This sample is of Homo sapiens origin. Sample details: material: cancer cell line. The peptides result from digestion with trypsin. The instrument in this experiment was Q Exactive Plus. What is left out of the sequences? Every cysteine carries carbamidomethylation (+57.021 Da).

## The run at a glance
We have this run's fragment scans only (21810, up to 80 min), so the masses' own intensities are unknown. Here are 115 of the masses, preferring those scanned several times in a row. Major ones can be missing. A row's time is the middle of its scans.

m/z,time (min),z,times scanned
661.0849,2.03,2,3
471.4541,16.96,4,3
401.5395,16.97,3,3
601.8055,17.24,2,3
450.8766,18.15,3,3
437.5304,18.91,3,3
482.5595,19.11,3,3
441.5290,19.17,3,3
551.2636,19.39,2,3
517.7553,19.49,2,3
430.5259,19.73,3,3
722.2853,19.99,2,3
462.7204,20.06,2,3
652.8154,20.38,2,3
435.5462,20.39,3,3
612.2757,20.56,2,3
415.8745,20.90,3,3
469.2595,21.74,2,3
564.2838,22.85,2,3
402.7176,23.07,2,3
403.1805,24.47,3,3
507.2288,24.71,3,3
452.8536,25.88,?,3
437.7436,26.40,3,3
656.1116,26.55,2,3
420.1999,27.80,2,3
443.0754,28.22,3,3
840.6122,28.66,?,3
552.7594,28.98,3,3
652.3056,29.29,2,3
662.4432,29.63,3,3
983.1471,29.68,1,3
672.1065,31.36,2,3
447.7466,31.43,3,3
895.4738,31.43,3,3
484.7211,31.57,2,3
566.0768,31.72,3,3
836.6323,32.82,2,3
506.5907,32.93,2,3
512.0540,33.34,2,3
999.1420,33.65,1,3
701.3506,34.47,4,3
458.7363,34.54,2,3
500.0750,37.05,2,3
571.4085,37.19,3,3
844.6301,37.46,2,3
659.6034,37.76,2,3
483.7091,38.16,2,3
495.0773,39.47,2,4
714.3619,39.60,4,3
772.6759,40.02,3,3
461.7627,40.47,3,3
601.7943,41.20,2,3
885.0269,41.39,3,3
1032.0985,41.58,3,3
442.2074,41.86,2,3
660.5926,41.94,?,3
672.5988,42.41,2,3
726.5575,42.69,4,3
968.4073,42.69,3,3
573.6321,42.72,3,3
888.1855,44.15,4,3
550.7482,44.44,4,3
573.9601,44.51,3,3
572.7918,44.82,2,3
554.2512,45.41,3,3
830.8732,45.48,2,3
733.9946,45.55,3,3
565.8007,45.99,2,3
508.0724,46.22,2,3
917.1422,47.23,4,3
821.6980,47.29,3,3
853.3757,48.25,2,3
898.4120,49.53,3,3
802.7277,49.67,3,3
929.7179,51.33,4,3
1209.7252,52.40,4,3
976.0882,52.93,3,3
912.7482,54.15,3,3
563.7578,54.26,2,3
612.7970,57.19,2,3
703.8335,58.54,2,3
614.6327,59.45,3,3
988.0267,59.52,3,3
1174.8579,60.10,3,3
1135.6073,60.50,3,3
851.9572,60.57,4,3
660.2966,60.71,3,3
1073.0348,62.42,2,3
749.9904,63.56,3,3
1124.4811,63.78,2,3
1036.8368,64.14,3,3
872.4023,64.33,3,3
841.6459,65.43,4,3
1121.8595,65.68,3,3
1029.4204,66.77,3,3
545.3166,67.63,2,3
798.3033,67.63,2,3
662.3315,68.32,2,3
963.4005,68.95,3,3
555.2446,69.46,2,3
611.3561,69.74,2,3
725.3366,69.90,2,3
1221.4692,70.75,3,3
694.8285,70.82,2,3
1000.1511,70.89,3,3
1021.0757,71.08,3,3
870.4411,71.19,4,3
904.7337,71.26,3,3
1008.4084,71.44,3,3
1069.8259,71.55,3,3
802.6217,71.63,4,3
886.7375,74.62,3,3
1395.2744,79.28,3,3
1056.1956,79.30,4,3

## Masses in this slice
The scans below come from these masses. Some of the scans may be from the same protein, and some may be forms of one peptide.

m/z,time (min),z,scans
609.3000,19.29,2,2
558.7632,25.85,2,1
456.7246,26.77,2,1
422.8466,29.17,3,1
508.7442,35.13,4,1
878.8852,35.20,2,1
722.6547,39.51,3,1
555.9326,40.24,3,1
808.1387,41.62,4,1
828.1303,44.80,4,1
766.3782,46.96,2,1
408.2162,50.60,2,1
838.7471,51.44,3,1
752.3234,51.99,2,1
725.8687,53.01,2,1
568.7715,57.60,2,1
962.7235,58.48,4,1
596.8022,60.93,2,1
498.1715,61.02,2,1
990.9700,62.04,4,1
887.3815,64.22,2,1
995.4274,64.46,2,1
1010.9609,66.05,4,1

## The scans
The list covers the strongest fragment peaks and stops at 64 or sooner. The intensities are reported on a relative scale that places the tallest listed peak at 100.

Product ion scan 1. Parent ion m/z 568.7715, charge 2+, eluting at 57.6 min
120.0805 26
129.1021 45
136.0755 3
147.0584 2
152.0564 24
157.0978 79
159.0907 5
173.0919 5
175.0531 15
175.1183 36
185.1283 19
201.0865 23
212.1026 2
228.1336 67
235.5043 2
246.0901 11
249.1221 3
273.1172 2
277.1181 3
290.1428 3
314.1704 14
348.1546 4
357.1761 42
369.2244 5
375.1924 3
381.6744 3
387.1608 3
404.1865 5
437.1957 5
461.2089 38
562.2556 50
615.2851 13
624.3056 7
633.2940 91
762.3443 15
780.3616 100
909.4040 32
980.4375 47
Likeliest peptide: unassigned

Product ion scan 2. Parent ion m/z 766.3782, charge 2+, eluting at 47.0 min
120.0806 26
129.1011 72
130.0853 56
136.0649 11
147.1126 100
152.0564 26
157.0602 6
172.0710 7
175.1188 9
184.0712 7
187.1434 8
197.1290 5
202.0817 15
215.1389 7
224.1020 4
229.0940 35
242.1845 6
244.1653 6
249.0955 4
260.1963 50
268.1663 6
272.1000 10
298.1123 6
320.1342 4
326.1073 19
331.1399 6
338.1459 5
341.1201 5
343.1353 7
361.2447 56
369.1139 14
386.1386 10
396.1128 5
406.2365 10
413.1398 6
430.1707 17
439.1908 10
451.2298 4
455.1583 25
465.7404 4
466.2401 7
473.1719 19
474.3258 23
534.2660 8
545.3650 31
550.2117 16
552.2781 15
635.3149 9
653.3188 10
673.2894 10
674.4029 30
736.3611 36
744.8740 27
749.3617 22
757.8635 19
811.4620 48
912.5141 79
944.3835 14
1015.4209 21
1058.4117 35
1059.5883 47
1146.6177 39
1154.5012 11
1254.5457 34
Likeliest peptide: (+43.01)-GGNNSFTHEALTLK
P(correct): 75%
Alternative assignments: none found
Protein: Signal recognition particle receptor subunit alpha (SRPRA, P08240), if the peptide is right
Labelled peaks: y1 at 147.1126 | y8 at 912.5141 | y1-18 at 129.1011 | y1-17 at 130.0853 | y3 at 361.2447 | y2 at 260.1963 | y7 at 811.4620 | y9 at 1059.5883 | y10 at 1146.6177 | int. NN at 229.0940 | b10 at 1058.4117 | b12-18 at 1254.5457 | y5 at 545.3650 | y6 at 674.4029 | immonium F at 120.0806 | b5-18 at 455.1583 | y4 at 474.3258 | b5 at 473.1719 | p-17^2 at 757.8635 | int. NS at 202.0817 | b4-17 at 369.1139 | b11-17 at 1154.5012 | y7^2 at 406.2365 | b3 at 272.1000 | b4 at 386.1386 | int. THEA at 439.1908 | int. LT-28 at 187.1434 | int. LT at 215.1389 | int. NS-18 at 184.0712 | int. GN at 172.0710 | y2-18 at 242.1845 | int. LT-18 at 197.1290 | int. HEA at 338.1459 | int. HEA-18 at 320.1342 | int. HEAL at 451.2298

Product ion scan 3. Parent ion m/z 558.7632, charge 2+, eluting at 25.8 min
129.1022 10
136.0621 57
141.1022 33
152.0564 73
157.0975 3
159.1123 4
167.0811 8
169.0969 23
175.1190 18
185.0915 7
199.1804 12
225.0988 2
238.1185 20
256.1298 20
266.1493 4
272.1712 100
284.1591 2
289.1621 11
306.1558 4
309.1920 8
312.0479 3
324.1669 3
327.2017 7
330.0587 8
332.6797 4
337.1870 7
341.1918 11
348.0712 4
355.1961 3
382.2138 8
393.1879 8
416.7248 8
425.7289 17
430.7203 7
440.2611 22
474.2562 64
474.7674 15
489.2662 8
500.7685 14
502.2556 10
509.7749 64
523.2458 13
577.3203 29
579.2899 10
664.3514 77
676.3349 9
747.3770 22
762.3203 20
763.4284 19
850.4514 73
Likeliest peptide: APSVSHVS(+79.97)PR
P(correct): 99%
Alternative assignments: none found
Protein: ATR-interacting protein (ATRIP, Q8WXE1)
Labelled peaks: y2 at 272.1712 | y6-98 at 664.3514 | y8-98 at 850.4514 | p-98^2 at 509.7749 | y9-98^2 at 474.2562 | a2 at 141.1022 | y5-98 at 577.3203 | b2 at 169.0969 | b8-98 at 747.3770 | y4-98 at 440.2611 | y6 at 762.3203 | b3 at 256.1298 | b3-18 at 238.1185 | y7-98 at 763.4284 | y1 at 175.1190 | y8-98^2 at 425.7289 | y9^2 at 523.2458 | y3-98 at 341.1918 | y5-98^2 at 289.1621 | b6 at 579.2899 | y7-98^2 at 382.2138 | int. PS-18 at 167.0811 | b4-18 at 337.1870 | int. PS at 185.0915 | a4 at 327.2017 | int. VSH-18 at 306.1558 | y6-98^2 at 332.6797 | int. PSV-18 at 266.1493 | int. PS-28 at 157.0975 | b4 at 355.1961 | int. VSH at 324.1669 | int. PSV at 284.1591 | int. SH at 225.0988

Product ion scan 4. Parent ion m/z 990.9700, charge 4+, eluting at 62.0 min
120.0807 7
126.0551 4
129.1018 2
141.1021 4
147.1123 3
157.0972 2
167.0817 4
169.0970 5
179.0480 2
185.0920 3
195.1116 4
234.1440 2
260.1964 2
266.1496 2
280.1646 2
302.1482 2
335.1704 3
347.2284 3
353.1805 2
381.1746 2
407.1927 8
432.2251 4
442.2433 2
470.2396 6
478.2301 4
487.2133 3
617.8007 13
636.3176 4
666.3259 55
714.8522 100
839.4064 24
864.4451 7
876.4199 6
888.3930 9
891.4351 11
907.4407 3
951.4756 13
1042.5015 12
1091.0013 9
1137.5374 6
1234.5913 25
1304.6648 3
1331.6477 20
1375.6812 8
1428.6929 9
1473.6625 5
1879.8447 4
Likeliest peptide: SLS(+79.97)PILPGRHS(+79.97)PAPPPDPGFPAPSPPPADSPSEGFSLK
P(correct): 70%
Alternative assignments: S(+79.97)LSPILPGRHS(+79.97)PAPPPDPGFPAPSPPPADSPSEGFSLK, probability 15%
Localization is not certain.
Protein: Rho guanine nucleotide exchange factor 18 (ARHGEF18, Q6ZSZ5)
Labelled peaks, assuming the first: y14^2 at 714.8522 | y13^2 at 666.3259 | y12 at 1234.5913 | y13 at 1331.6477 | y12^2 at 617.8007 | y9 at 951.4756 | b17-98^2 at 891.4351 | b20^2 at 1091.0013 | y14 at 1428.6929 | int. PPPD at 407.1927 | b13-98 at 1375.6812 | y8 at 864.4451 | immonium F at 120.0807 | int. PGFPA at 470.2396 | y11 at 1137.5374 | b13 at 1473.6625 | int. PA at 169.0970 | int. PPPAD at 478.2301 | b17 at 1879.8447 | int. PP at 195.1116 | int. PS-18 at 167.0817 | int. PA-28 at 141.1021 | y1 at 147.1123 | y3 at 347.2284 | int. PS at 185.0920 | int. PGF at 302.1482 | int. PS-28 at 157.0972 | y1-18 at 129.1018 | int. PAPS at 353.1805 | int. PPAD at 381.1746 | int. PAP at 266.1496 | y2 at 260.1964

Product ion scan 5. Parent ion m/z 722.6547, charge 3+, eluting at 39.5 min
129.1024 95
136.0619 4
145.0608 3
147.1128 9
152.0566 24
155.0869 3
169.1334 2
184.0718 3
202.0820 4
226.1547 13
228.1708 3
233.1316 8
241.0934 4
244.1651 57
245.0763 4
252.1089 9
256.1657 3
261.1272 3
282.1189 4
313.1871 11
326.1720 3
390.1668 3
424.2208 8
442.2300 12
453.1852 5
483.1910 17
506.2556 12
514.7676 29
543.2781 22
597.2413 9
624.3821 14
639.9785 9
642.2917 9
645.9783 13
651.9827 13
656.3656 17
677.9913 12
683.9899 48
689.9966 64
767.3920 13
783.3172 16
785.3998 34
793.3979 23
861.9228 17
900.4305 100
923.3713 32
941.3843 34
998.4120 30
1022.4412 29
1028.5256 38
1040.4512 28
Likeliest peptide: GGSGSHNWGTVKDELTES(+79.97)PK
P(correct): 98%
Alternative assignments: none found
Protein: SERPINE1 mRNA-binding protein 1 (SERBP1, Q8NC51)
Labelled peaks: y8-98 at 900.4305 | y1-18 at 129.1024 | p-98^3 at 689.9966 | y2 at 244.1651 | y9-98 at 1028.5256 | b10 at 941.3843 | y7-98 at 785.3998 | b10-18 at 923.3713 | y8 at 998.4120 | b11-18 at 1022.4412 | y9-98^2 at 514.7676 | b11 at 1040.4512 | y14-98^2 at 793.3979 | y5-98 at 543.2781 | b6 at 483.1910 | y15-98^2 at 861.9228 | y6-98 at 656.3656 | b8 at 783.3172 | y2-18 at 226.1547 | y4-98 at 442.2300 | y3-98 at 313.1871 | int. HN at 252.1089 | b7 at 597.2413 | y1 at 147.1128 | b13^2 at 642.2917 | int. DE at 245.0763 | int. GSH at 282.1189 | b3 at 202.0820 | b4-18 at 241.0934 | b3-18 at 184.0718 | int. GS at 145.0608 | int. VK at 228.1708

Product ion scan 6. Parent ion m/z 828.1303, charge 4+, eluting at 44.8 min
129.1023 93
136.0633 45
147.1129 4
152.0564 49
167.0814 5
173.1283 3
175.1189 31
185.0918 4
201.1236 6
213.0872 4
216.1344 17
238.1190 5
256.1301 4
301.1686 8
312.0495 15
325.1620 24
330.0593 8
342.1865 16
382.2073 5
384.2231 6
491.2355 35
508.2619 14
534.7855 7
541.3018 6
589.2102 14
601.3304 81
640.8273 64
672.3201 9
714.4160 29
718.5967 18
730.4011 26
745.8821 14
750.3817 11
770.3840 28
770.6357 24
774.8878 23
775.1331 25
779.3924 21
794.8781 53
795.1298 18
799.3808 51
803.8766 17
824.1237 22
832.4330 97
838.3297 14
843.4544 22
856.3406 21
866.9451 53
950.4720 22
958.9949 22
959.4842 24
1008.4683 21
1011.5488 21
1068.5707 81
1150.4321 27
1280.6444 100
Likeliest peptide: QGRPS(+79.97)PTS(+79.97)PVKPSS(+79.97)PASKPDGPAELPLTDR
P(correct): 70%
Alternative assignments: QGRPS(+79.97)PT(+79.97)SPVKPSS(+79.97)PASKPDGPAELPLTDR, probability 5%
Localization is not certain.
Protein: Rap guanine nucleotide exchange factor 1 (RAPGEF1, Q13905), if the peptide is right
Labelled peaks, assuming the first: y12 at 1280.6444 | y16^2 at 832.4330 | y10 at 1068.5707 | y5 at 601.3304 | y12^2 at 640.8273 | y17-98^2 at 866.9451 | y1 at 175.1189 | y6 at 714.4160 | b10-17 at 1150.4321 | b3-17 at 325.1620 | y19-98^2 at 958.9949 | y7 at 843.4544 | y9 at 1011.5488 | int. SK at 216.1344 | b3 at 342.1865 | b5-98 at 508.2619 | b5-17 at 589.2102 | y19^3 at 672.3201 | y5^2 at 301.1686 | y10^2 at 534.7855 | int. PASK at 384.2231 | int. PS-18 at 167.0814 | int. PAS-18 at 238.1190 | int. PAS at 256.1301 | int. PS at 185.0918 | int. PD at 213.0872

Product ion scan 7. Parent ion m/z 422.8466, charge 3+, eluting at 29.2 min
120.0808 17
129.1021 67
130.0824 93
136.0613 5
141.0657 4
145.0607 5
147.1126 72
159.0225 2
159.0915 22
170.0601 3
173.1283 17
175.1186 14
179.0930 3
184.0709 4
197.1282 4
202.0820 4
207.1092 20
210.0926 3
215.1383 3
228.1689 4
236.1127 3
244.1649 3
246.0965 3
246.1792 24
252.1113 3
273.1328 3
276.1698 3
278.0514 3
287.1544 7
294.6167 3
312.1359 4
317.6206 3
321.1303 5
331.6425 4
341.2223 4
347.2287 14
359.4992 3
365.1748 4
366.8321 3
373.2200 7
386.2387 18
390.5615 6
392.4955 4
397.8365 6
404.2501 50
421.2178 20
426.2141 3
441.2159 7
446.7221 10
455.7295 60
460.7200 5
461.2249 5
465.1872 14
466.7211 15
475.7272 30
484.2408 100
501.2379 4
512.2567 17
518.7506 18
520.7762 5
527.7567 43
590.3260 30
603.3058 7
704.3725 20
Likeliest peptide: GGSGS(+79.97)HNWGTVK
P(correct): 99%
Alternative assignments: none found
Protein: SERPINE1 mRNA-binding protein 1 (SERBP1, Q8NC51)
Labelled peaks: y9-98^2 at 484.2408 | y1 at 147.1126 | y1-18 at 129.1021 | y8-98^2 at 455.7295 | y4 at 404.2501 | y10-98^2 at 527.7567 | y5 at 590.3260 | y2 at 246.1792 | immonium W at 159.0915 | y6 at 704.3725 | y7^2 at 421.2178 | y4-18 at 386.2387 | b6-98 at 465.1872 | y3 at 347.2287 | y5-17^2 at 287.1544 | int. GS at 145.0607 | b3-18 at 184.0709 | y2-18 at 228.1689 | b3 at 202.0820 | int. HN at 252.1113

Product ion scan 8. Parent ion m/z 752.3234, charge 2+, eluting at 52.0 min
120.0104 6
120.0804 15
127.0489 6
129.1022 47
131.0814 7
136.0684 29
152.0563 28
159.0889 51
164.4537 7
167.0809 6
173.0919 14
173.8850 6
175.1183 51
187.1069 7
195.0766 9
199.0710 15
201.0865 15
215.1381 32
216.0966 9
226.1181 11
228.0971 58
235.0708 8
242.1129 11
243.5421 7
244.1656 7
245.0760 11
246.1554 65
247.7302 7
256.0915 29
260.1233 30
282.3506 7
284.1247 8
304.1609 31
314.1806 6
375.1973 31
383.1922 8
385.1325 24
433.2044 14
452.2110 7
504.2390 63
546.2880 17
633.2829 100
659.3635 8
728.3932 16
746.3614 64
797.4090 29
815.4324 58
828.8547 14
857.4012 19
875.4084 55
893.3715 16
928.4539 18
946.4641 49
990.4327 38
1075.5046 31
Likeliest peptide: TGTAEMSS(+79.97)ILEER
P(correct): 85%
Alternative assignments: TGTAEMS(+79.97)SILEER, probability 10%
Localization is not certain.
Protein: ATP synthase F(1) complex subunit alpha, mitochondrial (ATP5F1A, P25705)
Labelled peaks, assuming the first: y7-98 at 815.4324 | y1 at 175.1183 | y8-98 at 946.4641 | y9-98 at 1075.5046 | y2 at 304.1609 | b3 at 260.1233 | y4 at 546.2880 | y6-98 at 728.3932 | y3 at 433.2044 | b3-18 at 242.1129 | y5 at 659.3635 | a2 at 131.0814

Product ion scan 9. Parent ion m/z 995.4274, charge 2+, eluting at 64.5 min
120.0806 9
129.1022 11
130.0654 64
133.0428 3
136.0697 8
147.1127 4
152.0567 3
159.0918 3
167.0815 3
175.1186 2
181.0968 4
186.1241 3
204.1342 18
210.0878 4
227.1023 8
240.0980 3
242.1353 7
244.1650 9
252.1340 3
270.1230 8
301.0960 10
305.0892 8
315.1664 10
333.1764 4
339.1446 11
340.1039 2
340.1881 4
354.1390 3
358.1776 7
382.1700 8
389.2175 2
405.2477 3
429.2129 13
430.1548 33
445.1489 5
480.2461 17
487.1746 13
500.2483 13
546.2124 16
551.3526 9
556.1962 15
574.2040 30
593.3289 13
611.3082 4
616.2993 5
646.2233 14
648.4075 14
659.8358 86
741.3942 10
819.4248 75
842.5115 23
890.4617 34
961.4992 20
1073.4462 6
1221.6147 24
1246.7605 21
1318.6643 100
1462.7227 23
Likeliest peptide: T(+79.97)WCGSPPYAAPELFEGK
P(correct): 99%
Alternative assignments: none found
Protein: Serine/threonine-protein kinase SIK3 (SIK3, Q9Y2K2)
Labelled peaks: y12 at 1318.6643 | y12^2 at 659.8358 | y7 at 819.4248 | y8 at 890.4617 | b3-98 at 430.1548 | b5-98 at 574.2040 | y11 at 1221.6147 | y14 at 1462.7227 | y9 at 961.4992 | y2 at 204.1342 | y4 at 480.2461 | y5 at 593.3289 | int. PPYA at 429.2129 | b4-98 at 487.1746 | int. PPYAA at 500.2483 | y1-18 at 129.1022 | y3-18 at 315.1664 | immonium F at 120.0806 | int. PE at 227.1023 | b2-98 at 270.1230 | int. CGS at 305.0892 | int. PPY at 358.1776 | b10-98 at 1073.4462 | int. PELFE at 616.2993 | y3 at 333.1764 | y11^2 at 611.3082 | y1 at 147.1127 | int. PEL at 340.1881 | y2-18 at 186.1241 | immonium W at 159.0918 | immonium C(cam) at 133.0428 | a2 at 340.1039

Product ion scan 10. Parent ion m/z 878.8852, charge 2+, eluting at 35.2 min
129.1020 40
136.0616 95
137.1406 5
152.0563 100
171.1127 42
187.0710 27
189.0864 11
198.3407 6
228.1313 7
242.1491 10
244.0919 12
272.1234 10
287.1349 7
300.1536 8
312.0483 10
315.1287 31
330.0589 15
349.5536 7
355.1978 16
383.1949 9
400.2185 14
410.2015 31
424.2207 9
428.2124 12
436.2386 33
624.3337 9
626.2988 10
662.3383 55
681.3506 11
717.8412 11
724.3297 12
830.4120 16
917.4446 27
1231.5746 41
Likeliest peptide: LGAGEGGEASVS(+79.97)PEKTST
P(correct): 85%
Alternative assignments: LGAGEGGEAS(+79.97)VSPEKTST, probability 5%
Localization is not certain.
Protein: Treacle protein (TCOF1, Q13428)
Labelled peaks, assuming the first: y6 at 662.3383 | b2 at 171.1127 | y13-98 at 1231.5746 | y4 at 436.2386 | b5-18 at 410.2015 | int. GAGE at 315.1287 | int. PEK at 355.1978 | a5 at 400.2185 | b5 at 428.2124 | int. GEG at 244.0919 | b9-18 at 724.3297 | y2-18 at 189.0864 | b3 at 242.1491

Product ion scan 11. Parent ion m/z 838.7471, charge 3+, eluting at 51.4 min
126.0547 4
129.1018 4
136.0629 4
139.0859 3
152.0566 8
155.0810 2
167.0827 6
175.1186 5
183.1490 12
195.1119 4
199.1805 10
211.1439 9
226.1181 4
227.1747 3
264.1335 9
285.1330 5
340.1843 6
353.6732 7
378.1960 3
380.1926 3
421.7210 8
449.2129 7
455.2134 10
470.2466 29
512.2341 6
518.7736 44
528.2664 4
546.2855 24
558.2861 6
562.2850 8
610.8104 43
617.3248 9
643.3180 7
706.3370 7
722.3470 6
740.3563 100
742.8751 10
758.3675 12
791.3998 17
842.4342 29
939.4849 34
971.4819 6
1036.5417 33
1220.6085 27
Likeliest peptide: LIPLEDGPPPPANS(+79.97)PPPQAPAGSSK
P(correct): 90%
Alternative assignments: none found
Protein: Ras-related protein Rab-44 (RAB44, Q7Z6P3)
Labelled peaks: y11^2 at 518.7736 | y10 at 939.4849 | y11 at 1036.5417 | y9 at 842.4342 | y10^2 at 470.2466 | y6 at 546.2855 | y17-98^2 at 791.3998 | int. IP-28 at 183.1490 | y16-98^2 at 742.8751 | int. PLED at 455.2134 | a2 at 199.1805 | y7 at 617.3248 | int. IP at 211.1439 | y9^2 at 421.7210 | int. PLE at 340.1843 | int. PLEDG at 512.2341 | int. PP at 195.1119 | int. PQ at 226.1181 | y1-18 at 129.1018 | b2 at 227.1747 | int. PPAN at 380.1926 | y4 at 378.1960 | int. GP at 155.0810

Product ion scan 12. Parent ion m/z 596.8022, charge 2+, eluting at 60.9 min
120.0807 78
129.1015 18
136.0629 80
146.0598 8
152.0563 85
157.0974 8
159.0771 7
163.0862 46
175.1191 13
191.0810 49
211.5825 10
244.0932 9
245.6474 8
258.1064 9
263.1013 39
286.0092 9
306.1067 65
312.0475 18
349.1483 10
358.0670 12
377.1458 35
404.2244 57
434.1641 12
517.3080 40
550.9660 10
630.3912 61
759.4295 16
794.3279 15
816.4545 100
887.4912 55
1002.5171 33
Likeliest peptide: (+43.01)-FDAGELITQR
P(correct): 90%
Alternative assignments: none found
Protein: Prohibitin 1 (PHB1, P35232)
Labelled peaks: y7 at 816.4545 | immonium F at 120.0807 | b2 at 306.1067 | y5 at 630.3912 | y3 at 404.2244 | y8 at 887.4912 | b1 at 191.0810 | a1 at 163.0862 | y4 at 517.3080 | b3 at 377.1458 | y9 at 1002.5171 | y6 at 759.4295 | y1 at 175.1191 | b4 at 434.1641 | a3 at 349.1483 | int. AGE at 258.1064 | int. DAG at 244.0932

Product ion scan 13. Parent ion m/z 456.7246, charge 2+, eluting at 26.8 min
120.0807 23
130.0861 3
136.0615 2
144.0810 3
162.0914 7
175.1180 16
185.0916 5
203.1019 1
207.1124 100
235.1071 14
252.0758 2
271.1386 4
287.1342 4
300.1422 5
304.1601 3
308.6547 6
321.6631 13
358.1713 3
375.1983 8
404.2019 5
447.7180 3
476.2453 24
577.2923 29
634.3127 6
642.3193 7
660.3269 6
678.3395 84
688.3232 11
Likeliest peptide: YATSVSER
P(correct): 95%
Alternative assignments: none found
Protein: Rab11 family-interacting protein 1 (RAB11FIP1, Q6WKZ4)
Labelled peaks: a2 at 207.1124 | y6 at 678.3395 | y5 at 577.2923 | y1 at 175.1180 | b2 at 235.1071 | y6-18 at 660.3269 | y2-17 at 287.1342 | p-18^2 at 447.7180 | y2 at 304.1601

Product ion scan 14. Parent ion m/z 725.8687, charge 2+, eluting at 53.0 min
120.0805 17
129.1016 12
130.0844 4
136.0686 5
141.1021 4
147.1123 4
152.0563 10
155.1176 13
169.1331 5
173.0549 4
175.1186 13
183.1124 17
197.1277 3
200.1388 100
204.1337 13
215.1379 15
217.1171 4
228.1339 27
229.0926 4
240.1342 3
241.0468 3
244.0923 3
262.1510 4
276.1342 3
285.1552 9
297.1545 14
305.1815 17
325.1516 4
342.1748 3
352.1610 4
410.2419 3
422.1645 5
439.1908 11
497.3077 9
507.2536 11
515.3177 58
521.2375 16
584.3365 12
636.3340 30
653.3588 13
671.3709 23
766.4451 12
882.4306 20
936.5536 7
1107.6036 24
Likeliest peptide: NIGNGIISS(+79.97)PLTGK
P(correct): 95%
Alternative assignments: none found
Protein: Ubiquitin carboxyl-terminal hydrolase 36 (USP36, Q9P275)
Labelled peaks: a2 at 200.1388 | y5 at 515.3177 | b2 at 228.1339 | y7-98 at 671.3709 | y8 at 882.4306 | y3 at 305.1815 | int. LT at 215.1379 | y2 at 204.1337 | y6-98 at 584.3365 | y1-18 at 129.1016 | b5-17 at 439.1908 | y5-18 at 497.3077 | b3 at 285.1552 | y1 at 147.1123 | y1-17 at 130.0844 | int. GNG at 229.0926 | int. LT-18 at 197.1277 | int. IGNG at 342.1748

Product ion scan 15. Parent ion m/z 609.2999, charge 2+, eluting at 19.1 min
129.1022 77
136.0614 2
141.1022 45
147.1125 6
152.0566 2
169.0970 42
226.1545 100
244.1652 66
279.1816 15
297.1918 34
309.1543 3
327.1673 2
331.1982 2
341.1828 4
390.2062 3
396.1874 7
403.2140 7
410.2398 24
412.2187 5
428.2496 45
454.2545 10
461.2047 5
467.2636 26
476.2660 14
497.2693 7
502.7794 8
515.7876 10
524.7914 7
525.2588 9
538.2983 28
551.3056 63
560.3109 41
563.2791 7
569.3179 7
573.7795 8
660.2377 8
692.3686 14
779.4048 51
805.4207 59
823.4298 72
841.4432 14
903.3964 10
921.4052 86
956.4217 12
Likeliest peptide: none found

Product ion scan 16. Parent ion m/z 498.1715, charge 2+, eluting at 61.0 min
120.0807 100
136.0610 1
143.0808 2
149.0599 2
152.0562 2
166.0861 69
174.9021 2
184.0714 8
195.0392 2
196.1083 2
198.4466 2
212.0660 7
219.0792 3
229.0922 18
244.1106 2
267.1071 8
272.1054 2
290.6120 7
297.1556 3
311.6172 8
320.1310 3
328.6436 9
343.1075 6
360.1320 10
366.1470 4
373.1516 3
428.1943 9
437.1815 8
Likeliest peptide: NNMTAS(+79.97)MF
P(correct): 25%
Alternative assignments: none found
Protein: Rab11 family-interacting protein 1 (RAB11FIP1, Q6WKZ4) (or a close relative), if the peptide is right
Labelled peaks: immonium F at 120.0807 | y1 at 166.0861 | b2 at 229.0922 | b3 at 360.1320 | y4-98 at 437.1815 | b2-17 at 212.0660 | b3-17 at 343.1075 | y3-98 at 366.1470

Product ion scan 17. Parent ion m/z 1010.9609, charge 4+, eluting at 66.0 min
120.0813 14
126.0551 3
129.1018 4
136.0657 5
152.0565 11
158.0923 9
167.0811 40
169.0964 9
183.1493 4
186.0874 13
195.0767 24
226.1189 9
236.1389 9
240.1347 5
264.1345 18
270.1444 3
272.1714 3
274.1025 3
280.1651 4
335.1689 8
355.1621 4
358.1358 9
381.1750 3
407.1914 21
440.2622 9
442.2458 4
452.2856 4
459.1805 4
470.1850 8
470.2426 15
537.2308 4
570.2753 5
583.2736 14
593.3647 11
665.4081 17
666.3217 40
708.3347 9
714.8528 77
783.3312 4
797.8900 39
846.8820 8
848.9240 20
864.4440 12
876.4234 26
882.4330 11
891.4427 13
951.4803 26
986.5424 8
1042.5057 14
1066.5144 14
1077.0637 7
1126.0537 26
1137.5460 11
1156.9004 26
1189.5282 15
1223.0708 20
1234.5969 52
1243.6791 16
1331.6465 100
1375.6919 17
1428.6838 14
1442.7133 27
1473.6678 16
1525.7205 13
Likeliest peptide: SLS(+79.97)PILPGRHS(+79.97)PAPPPDPGFPAPS(+79.97)PPPADSPSEGFSLK
P(correct): 65%
Alternative assignments: S(+79.97)LSPILPGRHS(+79.97)PAPPPDPGFPAPS(+79.97)PPPADSPSEGFSLK, probability 20%
Localization is not certain.
Protein: Rho guanine nucleotide exchange factor 18 (ARHGEF18, Q6ZSZ5)
Labelled peaks, assuming the first: y13 at 1331.6465 | y14^2 at 714.8528 | y12 at 1234.5969 | y13^2 at 666.3217 | y16-98^2 at 797.8900 | b22-98^2 at 1126.0537 | y9 at 951.4803 | int. PPPD at 407.1914 | b13-98 at 1375.6919 | b13 at 1473.6678 | int. PGFPA at 470.2426 | immonium F at 120.0813 | y14 at 1428.6838 | y10 at 1066.5144 | b17-98^2 at 891.4427 | y8 at 864.4440 | b6-98 at 593.3647 | y11 at 1137.5460 | int. PA at 169.0964 | y16^2 at 846.8820 | y1-18 at 129.1018 | int. ADS at 274.1025 | b3-98 at 270.1444 | int. PPAD at 381.1750

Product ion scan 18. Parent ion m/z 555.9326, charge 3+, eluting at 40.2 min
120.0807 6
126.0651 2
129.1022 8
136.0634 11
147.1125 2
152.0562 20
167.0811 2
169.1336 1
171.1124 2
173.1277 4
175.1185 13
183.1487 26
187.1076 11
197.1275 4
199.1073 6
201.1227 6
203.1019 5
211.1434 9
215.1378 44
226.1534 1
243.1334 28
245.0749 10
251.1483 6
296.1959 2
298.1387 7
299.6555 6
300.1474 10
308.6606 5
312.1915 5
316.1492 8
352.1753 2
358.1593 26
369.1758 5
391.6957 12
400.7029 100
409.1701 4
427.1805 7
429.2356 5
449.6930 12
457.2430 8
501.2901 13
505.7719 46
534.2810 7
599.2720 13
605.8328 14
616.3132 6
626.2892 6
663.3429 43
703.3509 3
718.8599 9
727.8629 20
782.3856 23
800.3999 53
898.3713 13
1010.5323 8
Likeliest peptide: IEDVTPIPSDS(+79.97)TRR
P(correct): 75%
Alternative assignments: IEDVTPIPSDST(+79.97)RR, probability 20%
Localization is not certain.
Protein: Small ribosomal subunit protein uS11 (RPS14, P62263)
Labelled peaks, assuming the first: y7-98^2 at 400.7029 | y7-98 at 800.3999 | y9-98^2 at 505.7719 | a2 at 215.1378 | y12-98^2 at 663.3429 | b2 at 243.1334 | b3 at 358.1593 | int. PI-28 at 183.1487 | y13-98^2 at 727.8629 | y11-98^2 at 605.8328 | y1 at 175.1185 | y7 at 898.3713 | y4-98 at 501.2901 | y4 at 599.2720 | y7^2 at 449.6930 | int. ED at 245.0749 | int. PI at 211.1434 | y8-98^2 at 457.2430 | int. DVT at 316.1492 | y9-98 at 1010.5323 | int. DVT-18 at 298.1387 | int. TP at 199.1073 | int. VT at 201.1227 | y5-98 at 616.3132 | y4-98^2 at 251.1483 | int. TPI at 312.1915 | y5-98^2 at 308.6606 | int. VT-28 at 173.1277 | y6-98 at 703.3509 | int. TP-28 at 171.1124 | y6-98^2 at 352.1753

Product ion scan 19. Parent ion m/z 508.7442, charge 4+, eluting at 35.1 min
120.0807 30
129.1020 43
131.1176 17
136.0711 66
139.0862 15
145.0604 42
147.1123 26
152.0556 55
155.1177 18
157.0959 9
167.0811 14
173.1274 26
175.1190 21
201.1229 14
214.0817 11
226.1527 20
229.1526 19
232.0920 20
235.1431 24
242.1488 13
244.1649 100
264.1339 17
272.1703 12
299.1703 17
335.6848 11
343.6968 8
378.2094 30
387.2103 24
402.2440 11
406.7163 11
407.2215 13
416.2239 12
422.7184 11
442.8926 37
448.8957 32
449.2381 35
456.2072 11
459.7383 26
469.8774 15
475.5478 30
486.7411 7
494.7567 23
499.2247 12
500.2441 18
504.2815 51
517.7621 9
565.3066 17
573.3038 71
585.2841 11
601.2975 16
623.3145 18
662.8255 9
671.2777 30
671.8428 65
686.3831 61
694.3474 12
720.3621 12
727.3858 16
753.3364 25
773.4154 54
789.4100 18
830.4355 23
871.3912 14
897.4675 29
Likeliest peptide: IQPSS(+79.97)PPPNHPNNHLFR
P(correct): 70%
Alternative assignments: IQPS(+79.97)SPPPNHPNNHLFR, probability 30%
Localization is not certain.
Protein: Serine/threonine-protein kinase SIK3 (SIK3, Q9Y2K2)
Labelled peaks, assuming the first: y11^2 at 671.8428 | y5 at 686.3831 | y7^2 at 449.2381 | immonium F at 120.0807 | y7 at 897.4675 | y1 at 175.1190 | y10^2 at 623.3145 | b2 at 242.1488 | y12^2 at 720.3621 | y8^2 at 517.7621 | y5^2 at 343.6968

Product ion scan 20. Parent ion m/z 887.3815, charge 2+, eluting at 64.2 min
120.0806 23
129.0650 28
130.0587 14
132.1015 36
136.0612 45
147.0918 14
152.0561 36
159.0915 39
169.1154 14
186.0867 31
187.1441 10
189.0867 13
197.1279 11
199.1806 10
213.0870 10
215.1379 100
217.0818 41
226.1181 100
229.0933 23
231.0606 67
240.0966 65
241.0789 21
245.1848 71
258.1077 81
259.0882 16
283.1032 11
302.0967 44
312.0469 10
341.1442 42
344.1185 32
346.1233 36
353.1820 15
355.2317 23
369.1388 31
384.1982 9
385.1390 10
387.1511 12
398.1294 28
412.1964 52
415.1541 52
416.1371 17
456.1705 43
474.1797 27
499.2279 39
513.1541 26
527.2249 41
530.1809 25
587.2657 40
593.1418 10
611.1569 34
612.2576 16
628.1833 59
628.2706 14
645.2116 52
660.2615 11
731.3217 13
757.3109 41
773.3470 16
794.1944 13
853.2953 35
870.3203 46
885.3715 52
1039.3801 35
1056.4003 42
Likeliest peptide: DDANNDPQWSEEQLI
P(correct): 99%
Alternative assignments: none found
Protein: Bifunctional phosphoribosylaminoimidazole carboxylase/phosphoribosylaminoimidazole succinocarboxamide synthetase (PAICS, P22234)
Labelled peaks: y2 at 245.1848 | b2 at 231.0606 | b6-17 at 628.1833 | int. DANN at 415.1541 | b6 at 645.2116 | int. PQW at 412.1964 | b8 at 870.3203 | b3 at 302.0967 | b9 at 1056.4003 | int. DPQ at 341.1442 | int. PQWSEE at 757.3109 | int. DPQW at 527.2249 | int. PQWS at 499.2279 | immonium W at 159.0915 | y1 at 132.1015 | int. SEE at 346.1233 | b8-17 at 853.2953 | b9-17 at 1039.3801 | int. NND at 344.1185 | int. EEQ-18 at 369.1388 | b4-18 at 398.1294 | int. SEEQ at 474.1797 | b5-17 at 513.1541 | b5 at 530.1809 | y3-18 at 355.2317 | b4 at 416.1371 | int. PQWSE at 628.2706 | int. EEQ at 387.1511

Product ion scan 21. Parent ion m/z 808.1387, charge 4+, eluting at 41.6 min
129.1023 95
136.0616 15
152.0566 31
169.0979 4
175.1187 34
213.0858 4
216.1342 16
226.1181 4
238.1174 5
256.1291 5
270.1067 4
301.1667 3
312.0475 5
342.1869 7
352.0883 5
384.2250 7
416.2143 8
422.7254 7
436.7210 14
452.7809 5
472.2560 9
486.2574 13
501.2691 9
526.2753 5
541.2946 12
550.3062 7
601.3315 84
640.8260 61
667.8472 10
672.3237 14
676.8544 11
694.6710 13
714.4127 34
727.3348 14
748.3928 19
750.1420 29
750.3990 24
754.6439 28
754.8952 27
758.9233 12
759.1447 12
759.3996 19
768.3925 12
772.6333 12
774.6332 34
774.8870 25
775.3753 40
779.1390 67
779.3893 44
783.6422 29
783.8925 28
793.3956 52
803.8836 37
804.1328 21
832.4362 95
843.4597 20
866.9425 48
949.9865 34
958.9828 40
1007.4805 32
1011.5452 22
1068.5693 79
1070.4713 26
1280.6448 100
Likeliest peptide: QGRPSPTS(+79.97)PVKPSS(+79.97)PASKPDGPAELPLTDR
P(correct): 60%
Alternative assignments: QGRPSPT(+79.97)SPVKPSS(+79.97)PASKPDGPAELPLTDR, probability 10%; QGRPS(+79.97)PTSPVKPSS(+79.97)PASKPDGPAELPLTDR, probability 10%
Localization is not certain.
Protein: Rap guanine nucleotide exchange factor 1 (RAPGEF1, Q13905)
Labelled peaks, assuming the first: y12 at 1280.6448 | y16^2 at 832.4362 | y5 at 601.3315 | y10 at 1068.5693 | y12^2 at 640.8260 | b8-98 at 793.3956 | y17-98^2 at 866.9425 | y19-98^2 at 958.9828 | p-17^4 at 803.8836 | y1 at 175.1187 | y6 at 714.4127 | p-98^4 at 783.6422 | p-98^4 13C at 783.8925 | b10-17 at 1070.4713 | y9 at 1011.5452 | p-17^4 13C at 804.1328 | y7 at 843.4597 | y14^2 at 748.3928 | int. SK at 216.1342 | y19^3 at 672.3237 | b3 at 342.1869 | int. PASK at 384.2250 | b5 at 526.2753 | int. PAS at 256.1291 | int. PAS-18 at 238.1174 | int. PSS(+79.97) at 352.0883 | int. PD at 213.0858 | int. PDG at 270.1067 | int. GPA at 226.1181 | int. PA at 169.0979 | y5^2 at 301.1667

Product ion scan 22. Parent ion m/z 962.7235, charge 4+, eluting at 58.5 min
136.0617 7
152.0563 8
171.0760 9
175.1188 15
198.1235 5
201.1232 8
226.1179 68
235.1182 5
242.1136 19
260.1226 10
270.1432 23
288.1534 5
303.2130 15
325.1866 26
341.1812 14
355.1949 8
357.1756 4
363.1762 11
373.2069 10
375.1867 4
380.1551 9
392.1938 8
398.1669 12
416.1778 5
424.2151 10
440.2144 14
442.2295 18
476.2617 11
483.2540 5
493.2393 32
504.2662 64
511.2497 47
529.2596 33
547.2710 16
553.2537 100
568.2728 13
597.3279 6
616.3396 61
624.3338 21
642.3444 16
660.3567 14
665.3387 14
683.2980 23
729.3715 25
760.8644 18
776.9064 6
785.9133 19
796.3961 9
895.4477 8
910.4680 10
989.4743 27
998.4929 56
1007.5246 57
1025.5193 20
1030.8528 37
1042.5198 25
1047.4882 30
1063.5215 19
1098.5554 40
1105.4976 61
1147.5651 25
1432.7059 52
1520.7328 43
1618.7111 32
Likeliest peptide: SSISTALPQVNEDLVSLPHQLPEASEPPQS(+79.97)PSEKR
P(correct): 90%
Alternative assignments: none found
Protein: Ubiquitin carboxyl-terminal hydrolase 36 (USP36, Q9P275)
Labelled peaks: y9^2 at 553.2537 | int. PQ at 226.1179 | y9-98^2 at 504.2662 | y5 at 616.3396 | y9 at 1105.4976 | y9-98 at 1007.5246 | y18-98^2 at 998.4929 | y14-98 at 1520.7328 | y20-98^2 at 1098.5554 | b6-18 at 529.2596 | y14 at 1618.7111 | y18^2 at 1047.4882 | int. PQV at 325.1866 | int. PQVNED at 683.2980 | b3-18 at 270.1432 | int. STA-18 at 242.1136 | y28^3 at 1063.5215 | int. PSEK at 442.2295 | y14-98^2 at 760.8644 | b7-18 at 642.3444 | b6 at 547.2710 | y1 at 175.1188 | y2 at 303.2130 | b7 at 660.3567 | int. PQVNE at 568.2728 | int. LPHQ at 476.2617 | int. PHQ at 363.1762 | y8-98 at 910.4680 | int. ISTA at 373.2069 | int. STA at 260.1226 | int. SI at 201.1232 | b3 at 288.1534 | int. PH at 235.1182 | int. PQ-28 at 198.1235 | b4-18 at 357.1756 | b4 at 375.1867

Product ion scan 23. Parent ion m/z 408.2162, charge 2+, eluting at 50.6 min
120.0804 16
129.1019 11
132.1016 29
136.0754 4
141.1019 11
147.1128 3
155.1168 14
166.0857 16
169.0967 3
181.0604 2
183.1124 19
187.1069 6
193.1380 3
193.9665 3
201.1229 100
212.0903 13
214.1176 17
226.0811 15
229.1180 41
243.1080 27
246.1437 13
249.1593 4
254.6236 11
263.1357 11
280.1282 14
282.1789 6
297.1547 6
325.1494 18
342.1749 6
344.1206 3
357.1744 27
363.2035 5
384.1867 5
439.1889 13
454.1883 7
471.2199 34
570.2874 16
Likeliest peptide: DLQNVNI
P(correct): 95%
Alternative assignments: none found
Protein: Prohibitin 1 (PHB1, P35232)
Labelled peaks: a2 at 201.1229 | b2 at 229.1180 | b4 at 471.2199 | y1 at 132.1016 | b3 at 357.1744 | int. QN at 243.1080 | int. NV at 214.1176 | b5 at 570.2874 | y2 at 246.1437 | b4-17 at 454.1883 | int. QNV at 342.1749

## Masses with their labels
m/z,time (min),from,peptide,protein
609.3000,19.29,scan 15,unassigned,-
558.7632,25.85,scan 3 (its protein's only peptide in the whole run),APSVSHVS(+79.97)PR,ATRIP (rests on one peptide)
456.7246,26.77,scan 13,YATSVSER,RAB11FIP1
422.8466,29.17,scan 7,GGSGS(+79.97)HNWGTVK,SERBP1
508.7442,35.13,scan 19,IQPSS(+79.97)PPPNHPNNHLFR (site uncertain),SIK3
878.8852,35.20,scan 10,LGAGEGGEASVS(+79.97)PEKTST (site uncertain),TCOF1
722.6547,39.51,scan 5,GGSGSHNWGTVKDELTES(+79.97)PK,SERBP1
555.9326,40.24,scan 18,IEDVTPIPSDS(+79.97)TRR (site uncertain),RPS14
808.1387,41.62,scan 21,QGRPSPTS(+79.97)PVKPSS(+79.97)PASKPDGPAELPLTDR (site uncertain),RAPGEF1
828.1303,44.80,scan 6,QGRPS(+79.97)PTS(+79.97)PVKPSS(+79.97)PASKPDGPAELPLTDR (uncertain),"RAPGEF1, if the peptide is right"
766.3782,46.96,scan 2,(+43.01)-GGNNSFTHEALTLK (uncertain),"SRPRA, if the peptide is right"
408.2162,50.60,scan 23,DLQNVNI,PHB1
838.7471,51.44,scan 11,LIPLEDGPPPPANS(+79.97)PPPQAPAGSSK,RAB44
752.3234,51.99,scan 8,TGTAEMSS(+79.97)ILEER (site uncertain),ATP5F1A
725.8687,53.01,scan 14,NIGNGIISS(+79.97)PLTGK,USP36
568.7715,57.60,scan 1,unassigned,-
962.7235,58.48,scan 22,SSISTALPQVNEDLVSLPHQLPEASEPPQS(+79.97)PSEKR,USP36
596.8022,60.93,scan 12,(+43.01)-FDAGELITQR,PHB1
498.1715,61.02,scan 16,NNMTAS(+79.97)MF (only a guess),"RAB11FIP1 (or a close relative), if the peptide is right"
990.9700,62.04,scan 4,SLS(+79.97)PILPGRHS(+79.97)PAPPPDPGFPAPSPPPADSPSEGFSLK (site uncertain),ARHGEF18
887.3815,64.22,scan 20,DDANNDPQWSEEQLI,PAICS
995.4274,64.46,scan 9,T(+79.97)WCGSPPYAAPELFEGK,SIK3
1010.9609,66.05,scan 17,SLS(+79.97)PILPGRHS(+79.97)PAPPPDPGFPAPS(+79.97)PPPADSPSEGFSLK (site uncertain),ARHGEF18

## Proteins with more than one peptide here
- Scans 5 and 7: 2 peptides of SERPINE1 mRNA-binding protein 1 (SERBP1, Q8NC51). These scans cover residues 217-236 of its 408 residues.
- Scans 9 and 19: 2 peptides of Serine/threonine-protein kinase SIK3 (SIK3, Q9Y2K2). These scans cover residues 221-237 and 727-743 of its 1321 residues.
- Scans 12 and 23: 2 peptides of Prohibitin 1 (PHB1, P35232). These scans cover residues 84-90 and 134-143 of its 272 residues.
- Scans 14 and 22: 2 peptides of Ubiquitin carboxyl-terminal hydrolase 36 (USP36, Q9P275). These scans cover residues 456-469 and 778-812 of its 1123 residues.